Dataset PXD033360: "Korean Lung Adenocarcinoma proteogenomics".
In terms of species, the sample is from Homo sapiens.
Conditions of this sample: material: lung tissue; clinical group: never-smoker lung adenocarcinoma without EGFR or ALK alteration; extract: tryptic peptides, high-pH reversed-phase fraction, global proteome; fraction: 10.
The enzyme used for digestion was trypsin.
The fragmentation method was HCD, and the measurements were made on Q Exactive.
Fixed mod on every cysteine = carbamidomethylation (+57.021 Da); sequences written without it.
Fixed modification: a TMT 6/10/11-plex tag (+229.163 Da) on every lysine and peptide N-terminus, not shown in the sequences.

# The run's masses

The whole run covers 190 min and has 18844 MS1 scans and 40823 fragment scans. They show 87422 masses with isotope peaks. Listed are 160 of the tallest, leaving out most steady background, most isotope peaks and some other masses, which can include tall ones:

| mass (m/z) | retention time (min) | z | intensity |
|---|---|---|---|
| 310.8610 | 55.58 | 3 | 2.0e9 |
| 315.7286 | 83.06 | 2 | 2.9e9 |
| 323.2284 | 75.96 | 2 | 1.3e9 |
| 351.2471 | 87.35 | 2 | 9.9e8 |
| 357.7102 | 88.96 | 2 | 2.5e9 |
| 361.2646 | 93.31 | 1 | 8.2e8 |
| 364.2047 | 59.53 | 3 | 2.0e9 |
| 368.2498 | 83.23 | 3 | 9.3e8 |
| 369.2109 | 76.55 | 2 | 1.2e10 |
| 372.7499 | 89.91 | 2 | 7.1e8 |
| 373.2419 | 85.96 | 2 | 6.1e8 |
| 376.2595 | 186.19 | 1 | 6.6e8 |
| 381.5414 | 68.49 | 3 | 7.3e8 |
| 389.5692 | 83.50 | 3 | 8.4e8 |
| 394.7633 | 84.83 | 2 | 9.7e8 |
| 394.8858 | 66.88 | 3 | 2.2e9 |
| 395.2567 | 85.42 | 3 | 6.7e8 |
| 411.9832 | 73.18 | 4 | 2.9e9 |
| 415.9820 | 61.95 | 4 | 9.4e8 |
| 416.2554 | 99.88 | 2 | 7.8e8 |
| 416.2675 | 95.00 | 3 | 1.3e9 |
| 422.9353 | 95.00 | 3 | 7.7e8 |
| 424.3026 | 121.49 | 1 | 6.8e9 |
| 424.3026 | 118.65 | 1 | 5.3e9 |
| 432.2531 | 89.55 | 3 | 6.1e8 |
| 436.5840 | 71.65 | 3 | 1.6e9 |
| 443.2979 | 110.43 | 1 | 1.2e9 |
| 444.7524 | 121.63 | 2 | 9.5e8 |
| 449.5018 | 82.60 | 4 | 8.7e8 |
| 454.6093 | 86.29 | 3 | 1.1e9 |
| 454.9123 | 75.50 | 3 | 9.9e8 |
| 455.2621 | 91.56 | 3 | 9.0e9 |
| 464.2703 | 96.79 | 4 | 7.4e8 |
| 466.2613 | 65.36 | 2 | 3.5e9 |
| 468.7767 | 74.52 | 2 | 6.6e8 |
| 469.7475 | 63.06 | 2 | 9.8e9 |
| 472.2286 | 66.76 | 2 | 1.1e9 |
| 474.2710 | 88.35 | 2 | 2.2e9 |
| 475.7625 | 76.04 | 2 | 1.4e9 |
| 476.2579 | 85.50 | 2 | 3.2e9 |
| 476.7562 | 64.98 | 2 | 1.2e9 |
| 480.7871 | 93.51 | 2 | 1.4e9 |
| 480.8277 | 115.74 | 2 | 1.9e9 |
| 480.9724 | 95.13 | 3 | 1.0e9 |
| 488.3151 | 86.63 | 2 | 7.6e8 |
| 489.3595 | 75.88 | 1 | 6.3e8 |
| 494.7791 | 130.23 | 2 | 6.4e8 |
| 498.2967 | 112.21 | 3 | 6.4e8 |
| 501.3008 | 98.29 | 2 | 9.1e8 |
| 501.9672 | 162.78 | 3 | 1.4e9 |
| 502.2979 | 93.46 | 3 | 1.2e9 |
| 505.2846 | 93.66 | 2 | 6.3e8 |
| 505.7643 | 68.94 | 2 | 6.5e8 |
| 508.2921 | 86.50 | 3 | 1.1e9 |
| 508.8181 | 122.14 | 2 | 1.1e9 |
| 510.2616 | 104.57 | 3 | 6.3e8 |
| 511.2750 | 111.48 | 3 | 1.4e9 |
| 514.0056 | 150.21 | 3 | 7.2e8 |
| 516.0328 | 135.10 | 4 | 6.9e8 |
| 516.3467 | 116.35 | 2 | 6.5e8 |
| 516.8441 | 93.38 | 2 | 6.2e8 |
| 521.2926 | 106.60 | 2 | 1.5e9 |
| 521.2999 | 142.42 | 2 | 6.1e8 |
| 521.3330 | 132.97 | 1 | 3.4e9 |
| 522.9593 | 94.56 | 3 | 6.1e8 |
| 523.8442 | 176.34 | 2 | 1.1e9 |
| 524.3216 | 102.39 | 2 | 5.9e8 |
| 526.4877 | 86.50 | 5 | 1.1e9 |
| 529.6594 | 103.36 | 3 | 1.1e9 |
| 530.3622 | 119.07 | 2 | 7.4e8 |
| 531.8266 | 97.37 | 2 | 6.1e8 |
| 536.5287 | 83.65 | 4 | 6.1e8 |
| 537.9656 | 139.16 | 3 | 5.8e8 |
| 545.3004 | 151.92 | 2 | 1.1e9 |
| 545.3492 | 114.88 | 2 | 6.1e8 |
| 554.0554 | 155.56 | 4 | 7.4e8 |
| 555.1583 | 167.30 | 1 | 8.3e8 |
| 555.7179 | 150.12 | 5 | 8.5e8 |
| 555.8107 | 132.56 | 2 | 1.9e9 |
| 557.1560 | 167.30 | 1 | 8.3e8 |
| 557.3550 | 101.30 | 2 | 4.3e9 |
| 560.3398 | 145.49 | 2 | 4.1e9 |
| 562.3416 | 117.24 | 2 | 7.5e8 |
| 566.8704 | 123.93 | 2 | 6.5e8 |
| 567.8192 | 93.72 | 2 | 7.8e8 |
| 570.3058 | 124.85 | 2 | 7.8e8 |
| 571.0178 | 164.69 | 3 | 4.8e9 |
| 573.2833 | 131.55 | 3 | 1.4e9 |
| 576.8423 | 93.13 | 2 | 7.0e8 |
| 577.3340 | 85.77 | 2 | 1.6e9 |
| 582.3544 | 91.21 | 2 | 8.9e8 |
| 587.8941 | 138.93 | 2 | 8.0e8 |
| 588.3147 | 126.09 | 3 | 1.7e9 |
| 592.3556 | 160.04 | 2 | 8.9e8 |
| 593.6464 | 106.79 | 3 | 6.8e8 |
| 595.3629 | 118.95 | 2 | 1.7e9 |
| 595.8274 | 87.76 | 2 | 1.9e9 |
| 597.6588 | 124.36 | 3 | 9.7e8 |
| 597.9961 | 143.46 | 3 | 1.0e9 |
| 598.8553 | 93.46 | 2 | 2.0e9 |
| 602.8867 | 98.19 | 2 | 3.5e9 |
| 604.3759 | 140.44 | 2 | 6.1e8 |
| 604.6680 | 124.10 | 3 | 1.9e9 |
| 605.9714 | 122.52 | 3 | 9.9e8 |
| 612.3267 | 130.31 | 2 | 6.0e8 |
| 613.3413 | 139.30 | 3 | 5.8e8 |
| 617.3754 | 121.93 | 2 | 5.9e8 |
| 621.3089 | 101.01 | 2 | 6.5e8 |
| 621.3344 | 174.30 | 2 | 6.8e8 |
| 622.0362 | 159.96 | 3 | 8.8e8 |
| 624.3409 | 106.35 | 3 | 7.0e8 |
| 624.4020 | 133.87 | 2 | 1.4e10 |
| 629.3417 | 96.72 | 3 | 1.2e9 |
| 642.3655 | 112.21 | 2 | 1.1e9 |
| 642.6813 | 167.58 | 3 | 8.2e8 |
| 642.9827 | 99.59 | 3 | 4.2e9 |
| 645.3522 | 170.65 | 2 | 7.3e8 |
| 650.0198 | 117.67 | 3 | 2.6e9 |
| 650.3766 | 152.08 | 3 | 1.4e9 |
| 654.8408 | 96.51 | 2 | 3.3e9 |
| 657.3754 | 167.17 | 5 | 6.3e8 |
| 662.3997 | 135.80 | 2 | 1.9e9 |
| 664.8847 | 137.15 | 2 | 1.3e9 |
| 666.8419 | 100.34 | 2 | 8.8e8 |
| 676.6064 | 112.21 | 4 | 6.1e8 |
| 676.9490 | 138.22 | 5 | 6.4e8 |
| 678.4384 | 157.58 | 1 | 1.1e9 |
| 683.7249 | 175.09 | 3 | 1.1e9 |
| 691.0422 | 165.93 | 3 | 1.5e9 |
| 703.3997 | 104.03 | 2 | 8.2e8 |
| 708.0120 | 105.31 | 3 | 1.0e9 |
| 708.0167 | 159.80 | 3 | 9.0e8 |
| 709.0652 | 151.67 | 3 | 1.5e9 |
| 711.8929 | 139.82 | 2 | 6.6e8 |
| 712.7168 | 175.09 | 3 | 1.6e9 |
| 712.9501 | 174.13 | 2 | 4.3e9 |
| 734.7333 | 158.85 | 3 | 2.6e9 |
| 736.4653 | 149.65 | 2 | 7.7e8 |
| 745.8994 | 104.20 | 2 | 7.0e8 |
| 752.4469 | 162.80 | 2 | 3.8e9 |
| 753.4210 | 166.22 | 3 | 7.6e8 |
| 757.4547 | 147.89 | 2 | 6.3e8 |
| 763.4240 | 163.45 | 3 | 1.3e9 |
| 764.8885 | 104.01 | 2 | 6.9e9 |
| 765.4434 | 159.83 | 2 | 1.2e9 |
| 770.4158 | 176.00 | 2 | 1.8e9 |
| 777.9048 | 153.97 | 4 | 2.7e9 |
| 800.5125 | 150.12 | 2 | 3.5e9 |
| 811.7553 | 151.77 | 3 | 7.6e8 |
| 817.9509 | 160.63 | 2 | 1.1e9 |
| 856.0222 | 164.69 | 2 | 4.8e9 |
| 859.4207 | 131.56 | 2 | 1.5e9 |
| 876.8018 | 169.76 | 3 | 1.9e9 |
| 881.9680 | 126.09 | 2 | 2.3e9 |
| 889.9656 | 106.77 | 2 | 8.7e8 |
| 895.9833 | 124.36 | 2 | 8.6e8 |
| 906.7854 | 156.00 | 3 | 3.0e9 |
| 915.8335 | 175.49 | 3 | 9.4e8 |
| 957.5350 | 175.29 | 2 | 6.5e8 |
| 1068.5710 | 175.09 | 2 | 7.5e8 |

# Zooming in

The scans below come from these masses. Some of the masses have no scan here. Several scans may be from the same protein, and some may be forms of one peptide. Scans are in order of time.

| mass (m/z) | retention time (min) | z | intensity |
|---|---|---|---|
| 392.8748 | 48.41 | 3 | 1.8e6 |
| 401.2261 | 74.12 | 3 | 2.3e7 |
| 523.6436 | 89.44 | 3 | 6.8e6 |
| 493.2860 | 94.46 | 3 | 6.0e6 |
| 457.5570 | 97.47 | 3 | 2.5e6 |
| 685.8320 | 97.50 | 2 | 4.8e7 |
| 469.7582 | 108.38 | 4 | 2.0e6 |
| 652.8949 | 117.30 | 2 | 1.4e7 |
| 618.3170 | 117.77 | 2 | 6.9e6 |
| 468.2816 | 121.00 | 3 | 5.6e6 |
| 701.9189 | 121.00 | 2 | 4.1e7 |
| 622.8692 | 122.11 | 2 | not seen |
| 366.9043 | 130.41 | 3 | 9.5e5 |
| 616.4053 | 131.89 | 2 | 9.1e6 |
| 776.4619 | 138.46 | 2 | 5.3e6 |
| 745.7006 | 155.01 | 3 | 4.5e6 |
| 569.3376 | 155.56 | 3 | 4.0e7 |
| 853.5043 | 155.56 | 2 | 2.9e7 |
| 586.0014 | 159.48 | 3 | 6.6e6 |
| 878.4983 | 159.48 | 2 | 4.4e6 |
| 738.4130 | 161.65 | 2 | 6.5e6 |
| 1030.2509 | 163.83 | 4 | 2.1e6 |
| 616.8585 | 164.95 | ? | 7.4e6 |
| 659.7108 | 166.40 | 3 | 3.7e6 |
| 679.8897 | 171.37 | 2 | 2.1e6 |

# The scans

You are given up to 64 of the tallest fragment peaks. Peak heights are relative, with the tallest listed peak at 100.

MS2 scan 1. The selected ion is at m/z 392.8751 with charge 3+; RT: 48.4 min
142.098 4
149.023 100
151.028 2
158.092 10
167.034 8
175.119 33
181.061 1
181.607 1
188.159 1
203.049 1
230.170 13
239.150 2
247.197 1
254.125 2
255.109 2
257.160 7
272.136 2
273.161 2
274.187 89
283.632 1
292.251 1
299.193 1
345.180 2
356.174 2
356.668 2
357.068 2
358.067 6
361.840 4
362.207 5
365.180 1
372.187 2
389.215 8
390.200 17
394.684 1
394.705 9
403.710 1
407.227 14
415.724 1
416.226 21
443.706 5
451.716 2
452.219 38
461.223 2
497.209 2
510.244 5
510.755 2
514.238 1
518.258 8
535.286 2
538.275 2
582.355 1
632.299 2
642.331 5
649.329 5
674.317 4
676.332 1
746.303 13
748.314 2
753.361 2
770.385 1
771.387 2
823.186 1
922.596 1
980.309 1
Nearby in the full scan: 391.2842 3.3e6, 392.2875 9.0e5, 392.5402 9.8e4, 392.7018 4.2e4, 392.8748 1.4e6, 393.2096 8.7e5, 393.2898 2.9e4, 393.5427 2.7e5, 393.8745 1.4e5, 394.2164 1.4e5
Putative peptide: CQNRDVR
P(correct): 0.99
Close rivals: none found
Source protein: Lysozyme C (LYZ, P61626)
Peak assignments:
- 175.119: y1
- 274.187: y2
- 389.215: y3
- 273.161: y4²⁺
- 390.200: b1
- 518.258: b2
- 632.299: b3
- 394.705: b4²⁺
- 452.219: b5²⁺
- 158.092: y1-NH3
- 257.160: y2-NH3
- 372.187: y3-NH3
- 642.331: y5-NH3
- 770.385: b4-H2O
- 443.706: b5-NH3²⁺
- 362.207: a1
- 272.136: int. RD
- 514.238: int. QNRD
- 230.170: intact tag

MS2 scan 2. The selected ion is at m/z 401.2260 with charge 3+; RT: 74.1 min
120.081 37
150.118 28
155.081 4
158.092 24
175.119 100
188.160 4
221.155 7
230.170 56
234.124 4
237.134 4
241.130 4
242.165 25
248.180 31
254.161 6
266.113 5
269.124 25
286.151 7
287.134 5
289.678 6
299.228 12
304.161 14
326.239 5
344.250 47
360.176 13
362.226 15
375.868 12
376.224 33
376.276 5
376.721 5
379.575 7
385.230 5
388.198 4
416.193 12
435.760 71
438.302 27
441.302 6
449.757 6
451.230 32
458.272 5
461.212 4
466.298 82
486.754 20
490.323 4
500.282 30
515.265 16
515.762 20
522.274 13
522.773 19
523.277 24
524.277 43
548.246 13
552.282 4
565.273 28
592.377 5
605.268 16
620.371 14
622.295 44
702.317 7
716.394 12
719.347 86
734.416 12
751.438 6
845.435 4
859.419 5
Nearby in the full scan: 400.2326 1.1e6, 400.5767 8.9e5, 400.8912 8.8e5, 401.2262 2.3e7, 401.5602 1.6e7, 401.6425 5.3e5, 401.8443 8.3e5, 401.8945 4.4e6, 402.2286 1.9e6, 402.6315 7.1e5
Putative peptide: PRPGNFER
P(correct): 0.99
Close rivals: none found
Source protein: Sorting and assembly machinery component 50 homolog (SAMM50, Q9Y512)
Peak assignments:
- 175.119: y1
- 304.161: y2
- 451.230: y3
- 565.273: y4
- 622.295: y5
- 719.347: y6
- 360.176: y6²⁺
- 242.165: b2²⁺
- 751.438: b5
- 376.224: b5²⁺
- 449.757: b6²⁺
- 158.092: y1-NH3
- 286.151: y2-H2O
- 287.134: y2-NH3
- 548.246: y4-NH3
- 605.268: y5-NH3
- 702.317: y6-NH3
- 466.298: b2-NH3
- 620.371: b4-NH3
- 734.416: b5-NH3
- 299.228: a1
- 155.081: int. PG
- 254.161: int. RP
- 269.124: int. PGN
- 416.193: int. PGNF
- 120.081: imm F
- 230.170: intact tag

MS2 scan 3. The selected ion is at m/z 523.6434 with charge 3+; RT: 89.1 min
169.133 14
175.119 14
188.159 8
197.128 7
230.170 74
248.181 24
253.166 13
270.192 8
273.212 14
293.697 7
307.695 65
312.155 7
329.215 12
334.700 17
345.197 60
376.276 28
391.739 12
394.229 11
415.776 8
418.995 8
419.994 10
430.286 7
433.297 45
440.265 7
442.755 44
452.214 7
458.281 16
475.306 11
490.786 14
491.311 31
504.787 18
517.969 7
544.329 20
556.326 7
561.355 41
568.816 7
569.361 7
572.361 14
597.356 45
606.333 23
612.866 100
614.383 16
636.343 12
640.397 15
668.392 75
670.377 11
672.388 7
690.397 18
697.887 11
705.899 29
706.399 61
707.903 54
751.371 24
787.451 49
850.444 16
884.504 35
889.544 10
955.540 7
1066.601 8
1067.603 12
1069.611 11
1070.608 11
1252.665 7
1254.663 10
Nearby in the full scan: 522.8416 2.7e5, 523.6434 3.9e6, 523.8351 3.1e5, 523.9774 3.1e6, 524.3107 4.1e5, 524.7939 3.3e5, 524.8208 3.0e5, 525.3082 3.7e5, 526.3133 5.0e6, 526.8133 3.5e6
Putative peptide: DLRAPPEQGK
P(correct): 0.99
Close rivals: none found
Source protein: Sterol O-acyltransferase 1 (SOAT1, P35610)
Peak assignments:
- 376.276: y1
- 433.297: y2
- 561.355: y3
- 690.397: y4
- 787.451: y5
- 394.229: y5²⁺
- 884.504: y6
- 442.755: y6²⁺
- 955.540: y7
- 556.326: y8²⁺
- 612.866: y9²⁺
- 345.197: b1
- 458.281: b2
- 614.383: b3
- 307.695: b3²⁺
- 391.739: b5²⁺
- 440.265: b6²⁺
- 504.787: b7²⁺
- 568.816: b8²⁺
- 544.329: y3-NH3
- 672.388: y4-H2O
- 597.356: b3-NH3
- 668.392: b4-NH3
- 334.700: b4-NH3²⁺
- 430.286: a2
- 517.969: prec-NH3³⁺
- 270.192: int. LR
- 452.214: int. PPEQ
- 230.170: intact tag

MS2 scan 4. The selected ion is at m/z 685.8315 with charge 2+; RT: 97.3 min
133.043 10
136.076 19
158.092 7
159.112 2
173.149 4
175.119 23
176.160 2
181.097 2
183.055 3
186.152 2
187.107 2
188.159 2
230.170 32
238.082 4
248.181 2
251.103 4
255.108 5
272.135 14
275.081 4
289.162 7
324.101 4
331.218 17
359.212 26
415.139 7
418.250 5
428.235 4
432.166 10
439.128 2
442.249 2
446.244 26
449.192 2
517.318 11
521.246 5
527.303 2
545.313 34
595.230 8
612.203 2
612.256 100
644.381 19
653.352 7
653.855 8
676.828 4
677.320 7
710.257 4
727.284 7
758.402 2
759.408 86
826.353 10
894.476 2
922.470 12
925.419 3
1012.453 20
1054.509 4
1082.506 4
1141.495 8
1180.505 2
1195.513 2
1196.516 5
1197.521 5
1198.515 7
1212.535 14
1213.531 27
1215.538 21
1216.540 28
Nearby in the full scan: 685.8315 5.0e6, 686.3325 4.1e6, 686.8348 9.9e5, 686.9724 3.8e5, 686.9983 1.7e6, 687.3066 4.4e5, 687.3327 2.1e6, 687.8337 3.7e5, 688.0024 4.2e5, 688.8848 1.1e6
Putative peptide: ESVVDYCNR
P(correct): 0.99
Close rivals: none found
Source protein: Translocation protein SEC62 (SEC62, Q99442)
Peak assignments:
- 175.119: y1
- 289.162: y2
- 449.192: y3
- 612.256: y4
- 727.284: y5
- 826.353: y6
- 925.419: y7
- 1012.453: y8
- 359.212: b1
- 446.244: b2
- 545.313: b3
- 644.381: b4
- 759.408: b5
- 922.470: b6
- 1082.506: b7
- 158.092: y1-NH3
- 272.135: y2-NH3
- 432.166: y3-NH3
- 595.230: y4-NH3
- 710.257: y5-NH3
- 428.235: b2-H2O
- 527.303: b3-H2O
- 331.218: a1
- 418.250: a2
- 517.318: a3
- 894.476: a6
- 1054.509: a7
- 676.828: prec-H2O²⁺
- 677.320: prec-NH3²⁺
- 159.112: int. SV-CO
- 187.107: int. SV
- 275.081: int. CN
- 324.101: int. YC
- 439.128: int. DYC
- 133.043: imm C(cam)
- 136.076: imm Y
- 230.170: intact tag

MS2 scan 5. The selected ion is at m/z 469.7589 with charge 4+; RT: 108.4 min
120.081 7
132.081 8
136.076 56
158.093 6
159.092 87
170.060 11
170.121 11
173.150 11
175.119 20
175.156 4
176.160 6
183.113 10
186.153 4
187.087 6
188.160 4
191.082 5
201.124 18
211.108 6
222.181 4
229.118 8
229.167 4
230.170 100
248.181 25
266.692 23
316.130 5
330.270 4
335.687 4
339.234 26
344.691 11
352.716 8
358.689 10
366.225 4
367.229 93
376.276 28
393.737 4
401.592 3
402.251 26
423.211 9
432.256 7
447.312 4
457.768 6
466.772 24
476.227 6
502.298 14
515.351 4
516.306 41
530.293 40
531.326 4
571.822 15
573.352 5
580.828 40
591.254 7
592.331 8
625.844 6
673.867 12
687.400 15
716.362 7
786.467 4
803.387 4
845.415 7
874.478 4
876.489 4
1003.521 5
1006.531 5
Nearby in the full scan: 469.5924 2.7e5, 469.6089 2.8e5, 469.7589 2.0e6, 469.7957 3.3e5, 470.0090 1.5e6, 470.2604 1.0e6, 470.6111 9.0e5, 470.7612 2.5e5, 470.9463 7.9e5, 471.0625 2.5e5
Putative peptide: HYWEVEVGDRK
P(correct): 0.99
Close rivals: none found
Source protein: Butyrophilin subfamily 3 member A1 (BTN3A1, O00481) (or a close relative)
Peak assignments:
- 376.276: y1
- 266.692: y2²⁺
- 352.716: y4²⁺
- 402.251: y5²⁺
- 466.772: y6²⁺
- 516.306: y7²⁺
- 580.828: y8²⁺
- 673.867: y9²⁺
- 367.229: b1
- 530.293: b2
- 358.689: b3²⁺
- 845.415: b4
- 423.211: b4²⁺
- 515.351: y2-NH3
- 687.400: y4-NH3
- 786.467: y5-NH3
- 393.737: y5-NH3²⁺
- 457.768: y6-H2O²⁺
- 571.822: y8-H2O²⁺
- 339.234: a1
- 502.298: a2
- 201.124: int. EV-CO
- 211.108: int. EV-H2O
- 229.118: int. EV
- 316.130: int. WE
- 136.076: imm Y
- 159.092: imm W
- 230.170: intact tag

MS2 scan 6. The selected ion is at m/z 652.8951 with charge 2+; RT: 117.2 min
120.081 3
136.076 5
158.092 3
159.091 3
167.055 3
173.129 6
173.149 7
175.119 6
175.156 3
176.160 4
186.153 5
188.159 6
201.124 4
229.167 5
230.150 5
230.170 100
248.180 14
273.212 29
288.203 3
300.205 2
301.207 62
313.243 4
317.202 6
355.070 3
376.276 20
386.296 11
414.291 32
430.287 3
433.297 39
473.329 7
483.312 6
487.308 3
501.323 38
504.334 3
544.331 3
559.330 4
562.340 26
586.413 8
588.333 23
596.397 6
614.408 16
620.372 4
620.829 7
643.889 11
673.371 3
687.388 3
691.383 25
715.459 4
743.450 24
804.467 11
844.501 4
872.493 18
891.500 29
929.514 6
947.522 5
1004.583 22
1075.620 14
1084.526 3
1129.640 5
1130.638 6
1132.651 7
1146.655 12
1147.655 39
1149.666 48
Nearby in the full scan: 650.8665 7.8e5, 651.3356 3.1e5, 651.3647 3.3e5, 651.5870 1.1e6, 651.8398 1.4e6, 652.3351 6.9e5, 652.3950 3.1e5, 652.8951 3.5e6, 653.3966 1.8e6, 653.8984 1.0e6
Putative peptide: ALSIEEGK
P(correct): 0.99
Close rivals: none found
Source protein: Laminin subunit alpha-4 (LAMA4, Q16363)
Peak assignments:
- 376.276: y1
- 433.297: y2
- 562.340: y3
- 691.383: y4
- 804.467: y5
- 891.500: y6
- 1004.583: y7
- 301.207: b1
- 414.291: b2
- 501.323: b3
- 614.408: b4
- 743.450: b5
- 872.493: b6
- 929.514: b7
- 544.331: y3-H2O
- 673.371: y4-H2O
- 483.312: b3-H2O
- 596.397: b4-H2O
- 273.212: a1
- 386.296: a2
- 473.329: a3
- 586.413: a4
- 715.459: a5
- 844.501: a6
- 643.889: prec-H2O²⁺
- 173.129: int. LS-CO
- 201.124: int. LS
- 230.170: intact tag

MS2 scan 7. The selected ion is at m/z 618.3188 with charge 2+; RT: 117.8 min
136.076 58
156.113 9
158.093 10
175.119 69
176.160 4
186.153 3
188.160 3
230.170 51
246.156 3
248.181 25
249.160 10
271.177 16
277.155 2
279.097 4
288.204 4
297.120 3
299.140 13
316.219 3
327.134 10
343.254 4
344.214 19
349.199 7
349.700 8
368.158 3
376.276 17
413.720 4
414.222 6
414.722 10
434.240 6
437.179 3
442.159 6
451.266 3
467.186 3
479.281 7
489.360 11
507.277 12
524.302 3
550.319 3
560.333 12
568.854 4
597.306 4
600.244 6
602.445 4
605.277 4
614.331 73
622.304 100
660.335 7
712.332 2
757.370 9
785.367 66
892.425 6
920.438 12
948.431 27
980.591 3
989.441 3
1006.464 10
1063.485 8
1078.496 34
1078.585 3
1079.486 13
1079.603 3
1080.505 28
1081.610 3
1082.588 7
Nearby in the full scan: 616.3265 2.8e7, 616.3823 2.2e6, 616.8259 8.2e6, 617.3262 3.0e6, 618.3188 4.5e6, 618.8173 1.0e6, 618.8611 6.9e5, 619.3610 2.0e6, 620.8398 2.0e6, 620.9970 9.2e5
Putative peptide: NYDYYIR
P(correct): 0.99
Close rivals: none found
Source protein: Dermatopontin (DPT, Q07507)
Peak assignments:
- 175.119: y1
- 288.204: y2
- 451.266: y3
- 614.331: y4
- 892.425: y6
- 344.214: b1
- 507.277: b2
- 622.304: b3
- 785.367: b4
- 948.431: b5
- 158.093: y1-NH3
- 271.177: y2-NH3
- 434.240: y3-NH3
- 597.306: y4-NH3
- 712.332: y5-NH3
- 605.277: b3-NH3
- 316.219: a1
- 479.281: a2
- 757.370: a4
- 920.438: a5
- 249.160: int. YI-CO
- 277.155: int. YI
- 279.097: int. YD
- 299.140: int. YY-CO
- 327.134: int. YY
- 442.159: int. YDY
- 136.076: imm Y
- 230.170: intact tag

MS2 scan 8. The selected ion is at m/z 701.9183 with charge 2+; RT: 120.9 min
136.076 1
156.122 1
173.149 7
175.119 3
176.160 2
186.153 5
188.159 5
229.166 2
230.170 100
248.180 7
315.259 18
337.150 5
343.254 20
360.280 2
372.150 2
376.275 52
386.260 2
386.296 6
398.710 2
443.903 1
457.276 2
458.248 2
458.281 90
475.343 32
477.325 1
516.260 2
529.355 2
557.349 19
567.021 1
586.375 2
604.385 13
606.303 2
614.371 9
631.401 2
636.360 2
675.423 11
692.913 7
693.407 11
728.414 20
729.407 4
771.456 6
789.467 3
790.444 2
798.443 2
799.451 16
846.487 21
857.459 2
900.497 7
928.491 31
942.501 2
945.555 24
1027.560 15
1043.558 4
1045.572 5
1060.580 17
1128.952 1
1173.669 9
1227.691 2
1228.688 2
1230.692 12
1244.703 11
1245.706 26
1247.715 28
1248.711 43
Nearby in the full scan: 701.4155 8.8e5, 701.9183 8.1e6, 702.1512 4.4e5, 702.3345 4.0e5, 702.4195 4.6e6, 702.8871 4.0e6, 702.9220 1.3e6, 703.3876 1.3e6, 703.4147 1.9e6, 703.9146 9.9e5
Putative peptide: LDVGNAEVK
P(correct): 0.99
Close rivals: none found
Source protein: B-cell receptor-associated protein 31 (BCAP31, P51572)
Peak assignments:
- 376.275: y1
- 475.343: y2
- 604.385: y3
- 675.423: y4
- 789.467: y5
- 846.487: y6
- 945.555: y7
- 1060.580: y8
- 343.254: b1
- 458.281: b2
- 557.349: b3
- 614.371: b4
- 728.414: b5
- 799.451: b6
- 928.491: b7
- 1027.560: b8
- 586.375: y3-H2O
- 771.456: y5-H2O
- 1043.558: y8-NH3
- 315.259: a1
- 529.355: a3
- 900.497: a7
- 692.913: prec-H2O²⁺
- 693.407: prec-NH3²⁺
- 372.150: int. GNAE
- 230.170: intact tag

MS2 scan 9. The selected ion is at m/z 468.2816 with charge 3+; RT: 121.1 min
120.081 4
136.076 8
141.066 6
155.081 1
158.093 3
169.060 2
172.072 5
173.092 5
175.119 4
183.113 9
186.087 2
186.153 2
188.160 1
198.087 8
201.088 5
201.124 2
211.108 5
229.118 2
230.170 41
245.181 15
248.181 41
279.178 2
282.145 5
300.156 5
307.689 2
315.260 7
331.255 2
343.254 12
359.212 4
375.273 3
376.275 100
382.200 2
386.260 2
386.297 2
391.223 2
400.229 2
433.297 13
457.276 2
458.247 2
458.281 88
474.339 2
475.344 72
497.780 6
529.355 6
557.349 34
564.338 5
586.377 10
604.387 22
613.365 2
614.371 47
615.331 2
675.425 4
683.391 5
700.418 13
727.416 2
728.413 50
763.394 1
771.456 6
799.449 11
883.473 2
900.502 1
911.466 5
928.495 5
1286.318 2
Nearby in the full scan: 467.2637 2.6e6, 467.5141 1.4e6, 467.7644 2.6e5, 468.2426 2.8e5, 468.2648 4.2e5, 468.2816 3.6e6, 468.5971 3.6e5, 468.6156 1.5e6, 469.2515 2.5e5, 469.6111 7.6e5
The same neutral mass as scan 8, at another charge and at about the same time. Recurring here: scan 8's b4, b5, b6, b7, y1, y2, y3 and y4.
Putative peptide: LDVGNAEVK
P(correct): 0.99
Close rivals: none found
Source protein: B-cell receptor-associated protein 31 (BCAP31, P51572)
Peak assignments:
- 376.275: y1
- 475.344: y2
- 604.387: y3
- 675.425: y4
- 343.254: b1
- 458.281: b2
- 557.349: b3
- 614.371: b4
- 728.413: b5
- 799.449: b6
- 928.495: b7
- 586.377: y3-H2O
- 771.456: y5-H2O
- 911.466: b7-NH3
- 315.260: a1
- 529.355: a3
- 700.418: a5
- 900.502: a7
- 158.093: int. NA-CO
- 172.072: int. GN
- 173.092: int. AE-CO
- 186.087: int. NA
- 201.088: int. AE
- 201.124: int. EV-CO
- 211.108: int. EV-H2O
- 229.118: int. EV
- 282.145: int. AEV-H2O
- 300.156: int. AEV
- 230.170: intact tag

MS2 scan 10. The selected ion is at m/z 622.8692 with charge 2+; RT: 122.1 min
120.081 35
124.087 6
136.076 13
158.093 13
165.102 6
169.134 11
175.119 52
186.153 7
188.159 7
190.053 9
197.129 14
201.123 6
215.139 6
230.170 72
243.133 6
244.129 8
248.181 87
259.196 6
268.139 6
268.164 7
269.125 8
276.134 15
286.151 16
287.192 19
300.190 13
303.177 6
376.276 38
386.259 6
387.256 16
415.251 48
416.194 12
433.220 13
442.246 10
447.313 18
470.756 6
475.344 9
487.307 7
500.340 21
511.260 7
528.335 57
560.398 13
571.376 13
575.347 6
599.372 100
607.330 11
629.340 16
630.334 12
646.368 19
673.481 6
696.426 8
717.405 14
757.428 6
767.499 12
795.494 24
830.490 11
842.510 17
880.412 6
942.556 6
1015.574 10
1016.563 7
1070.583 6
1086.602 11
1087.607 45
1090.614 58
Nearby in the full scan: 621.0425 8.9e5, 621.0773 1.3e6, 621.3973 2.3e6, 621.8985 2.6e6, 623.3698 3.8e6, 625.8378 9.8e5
Putative peptide: GQLAPVFQR
P(correct): 0.99
Close rivals: none found
Source protein: Conserved oligomeric Golgi complex subunit 8 (COG8, Q96MW5)
Peak assignments:
- 175.119: y1
- 303.177: y2
- 646.368: y5
- 717.405: y6
- 830.490: y7
- 287.192: b1
- 415.251: b2
- 528.335: b3
- 599.372: b4
- 696.426: b5
- 795.494: b6
- 942.556: b7
- 158.093: y1-NH3
- 286.151: y2-NH3
- 433.220: y3-NH3
- 629.340: y5-NH3
- 259.196: a1
- 387.256: a2
- 500.340: a3
- 571.376: a4
- 767.499: a6
- 169.134: int. PV-CO
- 197.129: int. PV
- 268.164: int. APV
- 276.134: int. FQ
- 120.081: imm F
- 230.170: intact tag

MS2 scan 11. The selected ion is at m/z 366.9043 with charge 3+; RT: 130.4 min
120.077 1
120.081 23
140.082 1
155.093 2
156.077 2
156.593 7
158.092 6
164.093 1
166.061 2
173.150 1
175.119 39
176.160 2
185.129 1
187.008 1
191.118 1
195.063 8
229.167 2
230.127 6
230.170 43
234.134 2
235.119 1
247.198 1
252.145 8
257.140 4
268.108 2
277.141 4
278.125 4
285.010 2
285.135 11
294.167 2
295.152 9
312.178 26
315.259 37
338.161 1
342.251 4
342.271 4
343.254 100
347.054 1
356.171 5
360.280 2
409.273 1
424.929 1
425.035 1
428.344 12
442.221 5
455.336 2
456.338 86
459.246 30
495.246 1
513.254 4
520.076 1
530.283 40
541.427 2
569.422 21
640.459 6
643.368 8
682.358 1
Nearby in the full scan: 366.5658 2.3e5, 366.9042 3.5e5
Putative peptide: IILAFHR
P(correct): 0.99
Close rivals: none found
Source protein: Conserved oligomeric Golgi complex subunit 8 (COG8, Q96MW5)
Peak assignments:
- 175.119: y1
- 312.178: y2
- 156.593: y2²⁺
- 459.246: y3
- 230.127: y3²⁺
- 530.283: y4
- 643.368: y5
- 343.254: b1
- 456.338: b2
- 569.422: b3
- 640.459: b4
- 158.092: y1-NH3
- 294.167: y2-H2O
- 295.152: y2-NH3
- 442.221: y3-NH3
- 513.254: y4-NH3
- 315.259: a1
- 428.344: a2
- 541.427: a3
- 185.129: int. LA
- 257.140: int. FH-CO
- 285.135: int. FH
- 356.171: int. AFH
- 120.081: imm F
- 230.170: intact tag

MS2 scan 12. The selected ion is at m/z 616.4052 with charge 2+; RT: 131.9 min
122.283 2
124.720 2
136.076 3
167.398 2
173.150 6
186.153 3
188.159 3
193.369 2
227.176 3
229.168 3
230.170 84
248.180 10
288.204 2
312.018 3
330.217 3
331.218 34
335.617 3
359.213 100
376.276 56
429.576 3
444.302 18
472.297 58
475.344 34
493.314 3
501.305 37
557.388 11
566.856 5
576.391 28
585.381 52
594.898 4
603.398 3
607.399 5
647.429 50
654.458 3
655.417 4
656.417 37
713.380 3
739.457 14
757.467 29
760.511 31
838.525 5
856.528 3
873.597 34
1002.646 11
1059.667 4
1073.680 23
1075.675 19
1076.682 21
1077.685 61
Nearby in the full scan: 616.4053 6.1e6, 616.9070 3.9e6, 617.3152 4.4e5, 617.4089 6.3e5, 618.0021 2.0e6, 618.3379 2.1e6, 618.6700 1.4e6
Putative peptide: ELLATVK
P(correct): 0.99
Close rivals: none found
Source protein: Alanine--tRNA ligase, mitochondrial (AARS2, Q5JTZ9)
Peak assignments:
- 376.276: y1
- 475.344: y2
- 576.391: y3
- 647.429: y4
- 760.511: y5
- 873.597: y6
- 359.213: b1
- 472.297: b2
- 585.381: b3
- 656.417: b4
- 757.467: b5
- 856.528: b6
- 739.457: b5-H2O
- 838.525: b6-H2O
- 331.218: a1
- 444.302: a2
- 557.388: a3
- 607.399: prec-H2O²⁺
- 227.176: int. LL
- 230.170: intact tag

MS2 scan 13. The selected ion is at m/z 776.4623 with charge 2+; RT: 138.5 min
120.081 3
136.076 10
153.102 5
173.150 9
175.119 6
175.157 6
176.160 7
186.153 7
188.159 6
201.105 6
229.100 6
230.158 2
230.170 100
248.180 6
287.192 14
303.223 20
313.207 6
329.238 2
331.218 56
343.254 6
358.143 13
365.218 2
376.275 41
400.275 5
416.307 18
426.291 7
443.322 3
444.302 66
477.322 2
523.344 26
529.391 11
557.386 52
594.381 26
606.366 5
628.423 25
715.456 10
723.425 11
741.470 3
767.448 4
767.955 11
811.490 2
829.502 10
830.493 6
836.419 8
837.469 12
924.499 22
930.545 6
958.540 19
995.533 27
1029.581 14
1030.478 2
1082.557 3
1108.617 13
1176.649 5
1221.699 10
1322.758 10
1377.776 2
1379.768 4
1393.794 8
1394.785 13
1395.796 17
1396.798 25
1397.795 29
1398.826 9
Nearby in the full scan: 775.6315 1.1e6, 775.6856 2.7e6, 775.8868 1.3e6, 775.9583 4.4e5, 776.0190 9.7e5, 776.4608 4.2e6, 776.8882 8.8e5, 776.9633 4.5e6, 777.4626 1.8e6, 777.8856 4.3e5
Putative peptide: TLLASNEAFK
P(correct): 0.99
Close rivals: none found
Source protein: B-cell receptor-associated protein 31 (BCAP31, P51572)
Peak assignments:
- 376.275: y1
- 523.344: y2
- 594.381: y3
- 723.425: y4
- 837.469: y5
- 924.499: y6
- 995.533: y7
- 1108.617: y8
- 1221.699: y9
- 331.218: b1
- 444.302: b2
- 557.386: b3
- 628.423: b4
- 715.456: b5
- 829.502: b6
- 958.540: b7
- 1029.581: b8
- 1176.649: b9
- 426.291: b2-H2O
- 811.490: b6-H2O
- 303.223: a1
- 416.307: a2
- 529.391: a3
- 930.545: a7
- 120.081: imm F
- 230.170: intact tag

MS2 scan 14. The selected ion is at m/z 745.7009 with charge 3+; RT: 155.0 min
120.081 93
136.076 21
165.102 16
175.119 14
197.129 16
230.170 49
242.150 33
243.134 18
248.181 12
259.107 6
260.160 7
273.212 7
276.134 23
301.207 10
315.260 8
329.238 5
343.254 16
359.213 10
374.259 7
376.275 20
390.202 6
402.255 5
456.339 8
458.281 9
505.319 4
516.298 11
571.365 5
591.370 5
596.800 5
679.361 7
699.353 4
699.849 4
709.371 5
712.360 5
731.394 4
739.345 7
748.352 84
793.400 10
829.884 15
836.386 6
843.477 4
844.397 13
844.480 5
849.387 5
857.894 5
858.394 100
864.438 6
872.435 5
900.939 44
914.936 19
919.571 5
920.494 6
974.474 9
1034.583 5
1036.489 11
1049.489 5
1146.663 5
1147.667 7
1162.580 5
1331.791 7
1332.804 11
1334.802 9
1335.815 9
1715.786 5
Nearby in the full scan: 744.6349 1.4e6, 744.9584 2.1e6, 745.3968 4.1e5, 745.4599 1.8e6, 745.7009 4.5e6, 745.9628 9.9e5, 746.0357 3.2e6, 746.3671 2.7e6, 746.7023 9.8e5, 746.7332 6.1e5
Putative peptide: ATNYNAGDRSTDYGIFQI
P(correct): 0.99
Close rivals: none found
Source protein: Lysozyme C (LYZ, P61626)
Peak assignments:
- 260.160: y2
- 301.207: b1
- 402.255: b2
- 516.298: b3
- 679.361: b4
- 793.400: b5
- 864.438: b6
- 1036.489: b8
- 596.800: b9²⁺
- 748.352: b12²⁺
- 829.884: b13²⁺
- 1715.786: b14
- 858.394: b14²⁺
- 914.936: b15²⁺
- 242.150: y2-H2O
- 243.134: y2-NH3
- 390.202: y3-NH3
- 739.345: b12-H2O²⁺
- 849.387: b14-H2O²⁺
- 273.212: a1
- 374.259: a2
- 276.134: int. FQ
- 120.081: imm F
- 136.076: imm Y
- 230.170: intact tag

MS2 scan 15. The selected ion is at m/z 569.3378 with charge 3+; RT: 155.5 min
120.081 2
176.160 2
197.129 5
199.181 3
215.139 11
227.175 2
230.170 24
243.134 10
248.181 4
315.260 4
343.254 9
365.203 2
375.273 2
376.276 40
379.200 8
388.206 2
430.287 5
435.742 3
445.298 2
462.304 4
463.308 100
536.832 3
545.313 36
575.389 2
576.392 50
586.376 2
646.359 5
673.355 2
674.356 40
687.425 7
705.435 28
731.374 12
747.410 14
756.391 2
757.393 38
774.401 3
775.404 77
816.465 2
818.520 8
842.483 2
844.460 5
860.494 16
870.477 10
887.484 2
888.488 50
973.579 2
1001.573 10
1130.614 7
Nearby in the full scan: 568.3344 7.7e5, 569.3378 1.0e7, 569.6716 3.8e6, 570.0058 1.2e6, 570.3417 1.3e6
Putative peptide: LSDETLLEISK
P(correct): 0.99
Close rivals: none found
Source protein: Hexokinase-2 (HK2, P52789)
Peak assignments:
- 376.276: y1
- 463.308: y2
- 576.392: y3
- 705.435: y4
- 818.520: y5
- 343.254: b1
- 430.287: b2
- 545.313: b3
- 674.356: b4
- 775.404: b5
- 888.488: b6
- 1001.573: b7
- 1130.614: b8
- 445.298: y2-H2O
- 687.425: y4-H2O
- 757.393: b5-H2O
- 870.477: b6-H2O
- 315.260: a1
- 646.359: a4
- 747.410: a5
- 860.494: a6
- 973.579: a7
- 197.129: int. TL-H2O
- 199.181: int. LL-CO
- 215.139: int. TL
- 227.175: int. LL
- 243.134: int. LE
- 230.170: intact tag

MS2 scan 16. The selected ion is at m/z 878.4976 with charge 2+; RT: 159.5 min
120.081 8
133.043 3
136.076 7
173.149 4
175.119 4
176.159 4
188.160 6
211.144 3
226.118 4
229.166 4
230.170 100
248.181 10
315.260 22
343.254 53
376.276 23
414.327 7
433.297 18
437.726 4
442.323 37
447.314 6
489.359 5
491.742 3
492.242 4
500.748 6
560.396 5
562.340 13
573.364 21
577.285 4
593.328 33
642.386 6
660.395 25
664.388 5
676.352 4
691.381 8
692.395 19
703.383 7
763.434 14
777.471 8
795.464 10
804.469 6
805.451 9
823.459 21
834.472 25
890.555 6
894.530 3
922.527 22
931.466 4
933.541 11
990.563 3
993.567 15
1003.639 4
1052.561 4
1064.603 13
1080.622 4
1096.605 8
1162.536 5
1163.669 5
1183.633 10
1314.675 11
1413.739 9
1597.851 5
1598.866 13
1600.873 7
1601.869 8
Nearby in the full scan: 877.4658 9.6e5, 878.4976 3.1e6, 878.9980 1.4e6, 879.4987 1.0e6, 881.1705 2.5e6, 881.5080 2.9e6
Putative peptide: LVMSYVAAVCGK
P(correct): 0.99
Close rivals: none found
Source protein: Unconventional myosin-Ib (MYO1B, O43795) (or a close relative)
Peak assignments:
- 376.276: y1
- 433.297: y2
- 593.328: y3
- 692.395: y4
- 763.434: y5
- 834.472: y6
- 933.541: y7
- 1096.605: y8
- 1183.633: y9
- 1314.675: y10
- 1413.739: y11
- 343.254: b1
- 442.323: b2
- 573.364: b3
- 660.395: b4
- 823.459: b5
- 922.527: b6
- 993.567: b7
- 1064.603: b8
- 1163.669: b9
- 642.386: b4-H2O
- 805.451: b5-H2O
- 315.260: a1
- 414.327: a2
- 795.464: a5
- 894.530: a6
- 133.043: imm C(cam)
- 136.076: imm Y
- 230.170: intact tag

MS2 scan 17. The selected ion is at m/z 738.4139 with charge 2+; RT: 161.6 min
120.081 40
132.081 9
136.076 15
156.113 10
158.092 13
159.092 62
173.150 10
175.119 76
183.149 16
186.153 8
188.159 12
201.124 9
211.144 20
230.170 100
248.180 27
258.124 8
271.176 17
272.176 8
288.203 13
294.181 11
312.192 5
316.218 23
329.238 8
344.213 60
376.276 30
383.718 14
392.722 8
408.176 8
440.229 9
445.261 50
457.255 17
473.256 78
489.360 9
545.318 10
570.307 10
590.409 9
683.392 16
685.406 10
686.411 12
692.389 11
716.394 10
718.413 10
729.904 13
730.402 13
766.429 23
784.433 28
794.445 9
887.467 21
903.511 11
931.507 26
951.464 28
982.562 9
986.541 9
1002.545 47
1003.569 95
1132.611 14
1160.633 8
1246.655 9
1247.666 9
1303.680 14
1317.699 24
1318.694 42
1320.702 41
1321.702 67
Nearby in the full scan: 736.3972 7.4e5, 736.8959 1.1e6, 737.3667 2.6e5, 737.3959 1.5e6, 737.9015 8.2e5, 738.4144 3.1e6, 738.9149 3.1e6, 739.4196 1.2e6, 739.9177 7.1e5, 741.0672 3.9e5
Putative peptide: NEPLTFAWLR
P(correct): 0.99
Close rivals: none found
Source protein: ATP-dependent RNA helicase SUPV3L1, mitochondrial (SUPV3L1, Q8IYB8)
Peak assignments:
- 175.119: y1
- 288.203: y2
- 545.318: y4
- 692.389: y5
- 1003.569: y8
- 1132.611: y9
- 344.213: b1
- 473.256: b2
- 570.307: b3
- 683.392: b4
- 784.433: b5
- 931.507: b6
- 1002.545: b7
- 158.092: y1-NH3
- 271.176: y2-NH3
- 457.255: y3-NH3
- 986.541: y8-NH3
- 766.429: b5-H2O
- 316.218: a1
- 445.261: a2
- 903.511: a6
- 729.904: prec-NH3²⁺
- 183.149: int. PL-CO
- 211.144: int. PL
- 258.124: int. AW
- 294.181: int. PLT-H2O
- 312.192: int. PLT
- 120.081: imm F
- 159.092: imm W
- 230.170: intact tag
- 730.402: prec-NH3²⁺ 13C

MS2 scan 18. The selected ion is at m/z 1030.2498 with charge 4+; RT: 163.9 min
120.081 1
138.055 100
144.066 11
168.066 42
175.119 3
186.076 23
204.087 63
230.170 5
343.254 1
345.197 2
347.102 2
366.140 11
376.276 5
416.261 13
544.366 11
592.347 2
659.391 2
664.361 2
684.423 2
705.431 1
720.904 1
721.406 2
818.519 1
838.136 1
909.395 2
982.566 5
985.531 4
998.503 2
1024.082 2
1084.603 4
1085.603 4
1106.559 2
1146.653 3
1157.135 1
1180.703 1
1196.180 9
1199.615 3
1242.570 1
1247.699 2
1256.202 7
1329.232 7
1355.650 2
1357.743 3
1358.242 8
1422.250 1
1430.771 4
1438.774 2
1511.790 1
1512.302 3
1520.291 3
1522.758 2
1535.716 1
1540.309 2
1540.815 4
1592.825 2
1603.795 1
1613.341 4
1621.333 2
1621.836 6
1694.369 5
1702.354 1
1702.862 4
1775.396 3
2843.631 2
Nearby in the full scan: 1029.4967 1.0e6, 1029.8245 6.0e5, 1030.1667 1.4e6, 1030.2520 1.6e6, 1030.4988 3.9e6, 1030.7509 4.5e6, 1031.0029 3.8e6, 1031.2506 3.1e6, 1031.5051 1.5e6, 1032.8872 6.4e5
Putative peptide: DAVRN[+1809.6661]LTEVVPQLLDQLR
P(correct): 0.90
Close rivals: none found
Source protein: Laminin subunit alpha-4 (LAMA4, Q16363)
Peak assignments:
- 175.119: y1
- 416.261: y3
- 982.566: y8
- 1180.703: y10
- 345.197: b1
- 138.055: HexNAc fragment oxonium
- 144.066: HexNAc fragment oxonium
- 168.066: HexNAc-2H2O oxonium
- 186.076: HexNAc-H2O oxonium
- 204.087: HexNAc oxonium
- 366.140: HexHexNAc oxonium
- 1256.202: Y1²⁺
- 1329.232: Y1+Fuc²⁺
- 1357.743: Y2²⁺
- 1430.771: Y2+Fuc²⁺
- 1438.774: Y3²⁺
- 230.170: intact tag
- 1358.242: Y2²⁺ 13C

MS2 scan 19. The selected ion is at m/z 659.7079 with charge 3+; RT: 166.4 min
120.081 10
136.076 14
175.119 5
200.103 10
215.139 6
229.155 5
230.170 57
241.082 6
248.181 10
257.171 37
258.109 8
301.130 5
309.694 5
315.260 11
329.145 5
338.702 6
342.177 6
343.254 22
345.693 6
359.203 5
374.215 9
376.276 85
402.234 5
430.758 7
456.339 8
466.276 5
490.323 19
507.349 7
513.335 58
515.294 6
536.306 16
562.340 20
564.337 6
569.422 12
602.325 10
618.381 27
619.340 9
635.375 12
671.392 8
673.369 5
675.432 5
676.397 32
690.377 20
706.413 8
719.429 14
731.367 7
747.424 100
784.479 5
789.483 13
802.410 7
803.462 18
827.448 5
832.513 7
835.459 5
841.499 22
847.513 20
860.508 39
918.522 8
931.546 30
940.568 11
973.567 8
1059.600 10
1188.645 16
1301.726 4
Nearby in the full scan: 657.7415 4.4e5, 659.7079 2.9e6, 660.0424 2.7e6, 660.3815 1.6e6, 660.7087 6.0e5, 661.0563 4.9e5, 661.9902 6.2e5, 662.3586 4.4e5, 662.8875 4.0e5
Putative peptide: IFQEIAQELYHK
P(correct): 0.90
Close rivals: none found
Source protein: Immunoglobulin superfamily member 6 (IGSF6, O95976)
Peak assignments:
- 376.276: y1
- 513.335: y2
- 257.171: y2²⁺
- 676.397: y3
- 338.702: y3²⁺
- 789.483: y4
- 918.522: y5
- 343.254: b1
- 490.323: b2
- 618.381: b3
- 747.424: b4
- 860.508: b5
- 931.546: b6
- 1059.600: b7
- 1188.645: b8
- 1301.726: b9
- 315.260: a1
- 719.429: a4
- 832.513: a5
- 200.103: int. AQ
- 258.109: int. QE
- 301.130: int. YH
- 329.145: int. AQE
- 120.081: imm F
- 136.076: imm Y
- 230.170: intact tag

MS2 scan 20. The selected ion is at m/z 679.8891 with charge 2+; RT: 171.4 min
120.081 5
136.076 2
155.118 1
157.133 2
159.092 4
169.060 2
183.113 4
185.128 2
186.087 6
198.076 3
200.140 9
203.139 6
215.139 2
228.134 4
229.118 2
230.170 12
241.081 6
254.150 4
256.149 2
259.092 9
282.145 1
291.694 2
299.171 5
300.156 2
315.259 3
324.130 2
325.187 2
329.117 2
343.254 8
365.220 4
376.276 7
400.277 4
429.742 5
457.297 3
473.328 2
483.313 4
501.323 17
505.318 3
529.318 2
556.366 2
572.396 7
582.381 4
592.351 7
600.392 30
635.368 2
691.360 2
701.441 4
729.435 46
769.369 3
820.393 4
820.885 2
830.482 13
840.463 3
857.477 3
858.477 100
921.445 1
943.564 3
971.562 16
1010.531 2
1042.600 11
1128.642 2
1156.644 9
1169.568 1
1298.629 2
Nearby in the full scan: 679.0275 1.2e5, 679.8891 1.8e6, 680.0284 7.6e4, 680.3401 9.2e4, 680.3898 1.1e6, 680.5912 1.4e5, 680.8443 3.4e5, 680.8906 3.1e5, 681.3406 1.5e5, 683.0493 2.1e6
Putative peptide: LGTVEELANLA
P(correct): 0.99
Close rivals: none found
Source protein: 2,4-dienoyl-CoA reductase [(3E)-enoyl-CoA-producing], mitochondrial (DECR1, Q16698)
Peak assignments:
- 203.139: y2
- 343.254: b1
- 400.277: b2
- 501.323: b3
- 600.392: b4
- 729.435: b5
- 858.477: b6
- 971.562: b7
- 1042.600: b8
- 1156.644: b9
- 185.128: y2-H2O
- 299.171: y3-H2O
- 300.156: y3-NH3
- 483.313: b3-H2O
- 582.381: b4-H2O
- 840.463: b6-H2O
- 315.259: a1
- 473.328: a3
- 572.396: a4
- 701.441: a5
- 830.482: a6
- 943.564: a7
- 1128.642: a9
- 186.087: int. AN
- 200.140: int. NL-CO
- 228.134: int. NL
- 229.118: int. VE
- 241.081: int. EE-H2O
- 259.092: int. EE
- 230.170: intact tag

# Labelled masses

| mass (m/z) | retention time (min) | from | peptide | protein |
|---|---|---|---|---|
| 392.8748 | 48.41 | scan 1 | CQNRDVR | LYZ |
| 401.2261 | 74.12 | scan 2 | PRPGNFER | SAMM50 |
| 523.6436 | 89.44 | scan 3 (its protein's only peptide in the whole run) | DLRAPPEQGK | SOAT1 (rests on one peptide) |
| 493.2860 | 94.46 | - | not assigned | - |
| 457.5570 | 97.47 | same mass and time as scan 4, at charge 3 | ESVVDYCNR | SEC62 |
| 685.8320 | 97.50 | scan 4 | ESVVDYCNR | SEC62 |
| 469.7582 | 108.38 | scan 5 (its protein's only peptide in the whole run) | HYWEVEVGDRK | BTN3A1 (or a close relative) (rests on one peptide) |
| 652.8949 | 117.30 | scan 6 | ALSIEEGK | LAMA4 |
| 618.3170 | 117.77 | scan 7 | NYDYYIR | DPT |
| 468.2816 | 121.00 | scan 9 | LDVGNAEVK | BCAP31 |
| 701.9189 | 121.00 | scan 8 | LDVGNAEVK | BCAP31 |
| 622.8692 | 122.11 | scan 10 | GQLAPVFQR | COG8 |
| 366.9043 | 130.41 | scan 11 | IILAFHR | COG8 |
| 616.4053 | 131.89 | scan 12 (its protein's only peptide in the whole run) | ELLATVK | AARS2 (rests on one peptide) |
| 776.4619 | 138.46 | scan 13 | TLLASNEAFK | BCAP31 |
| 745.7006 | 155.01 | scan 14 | ATNYNAGDRSTDYGIFQI | LYZ |
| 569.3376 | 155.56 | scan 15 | LSDETLLEISK | HK2 |
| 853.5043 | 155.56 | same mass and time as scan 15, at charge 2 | LSDETLLEISK | HK2 |
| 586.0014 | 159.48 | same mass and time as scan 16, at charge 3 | LVMSYVAAVCGK | MYO1B (or a close relative) |
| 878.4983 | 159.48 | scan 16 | LVMSYVAAVCGK | MYO1B (or a close relative) |
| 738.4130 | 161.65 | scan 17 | NEPLTFAWLR | SUPV3L1 |
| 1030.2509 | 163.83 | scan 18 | DAVRN[+1809.6661]LTEVVPQLLDQLR | LAMA4 |
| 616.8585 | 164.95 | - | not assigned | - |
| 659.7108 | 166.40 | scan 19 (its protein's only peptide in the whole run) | IFQEIAQELYHK | IGSF6 (rests on one peptide) |
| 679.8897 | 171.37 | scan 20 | LGTVEELANLA | DECR1 |

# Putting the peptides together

- Scans 1 and 14: 2 peptides of Lysozyme C (LYZ, P61626). These scans cover residues 60-77 and 134-140 of its 148 residues.
- Scans 6 and 18: 2 peptides of Laminin subunit alpha-4 (LAMA4, Q16363). These scans cover residues 288-295 and 783-800 of its 1823 residues.
- Scans 8, 9 and 13: 2 peptides of B-cell receptor-associated protein 31 (BCAP31, P51572). These scans cover residues 128-137 and 168-176 of its 246 residues.
- Scans 10 and 11: 2 peptides of Conserved oligomeric Golgi complex subunit 8 (COG8, Q96MW5). These scans cover residues 365-373 and 475-481 of its 612 residues.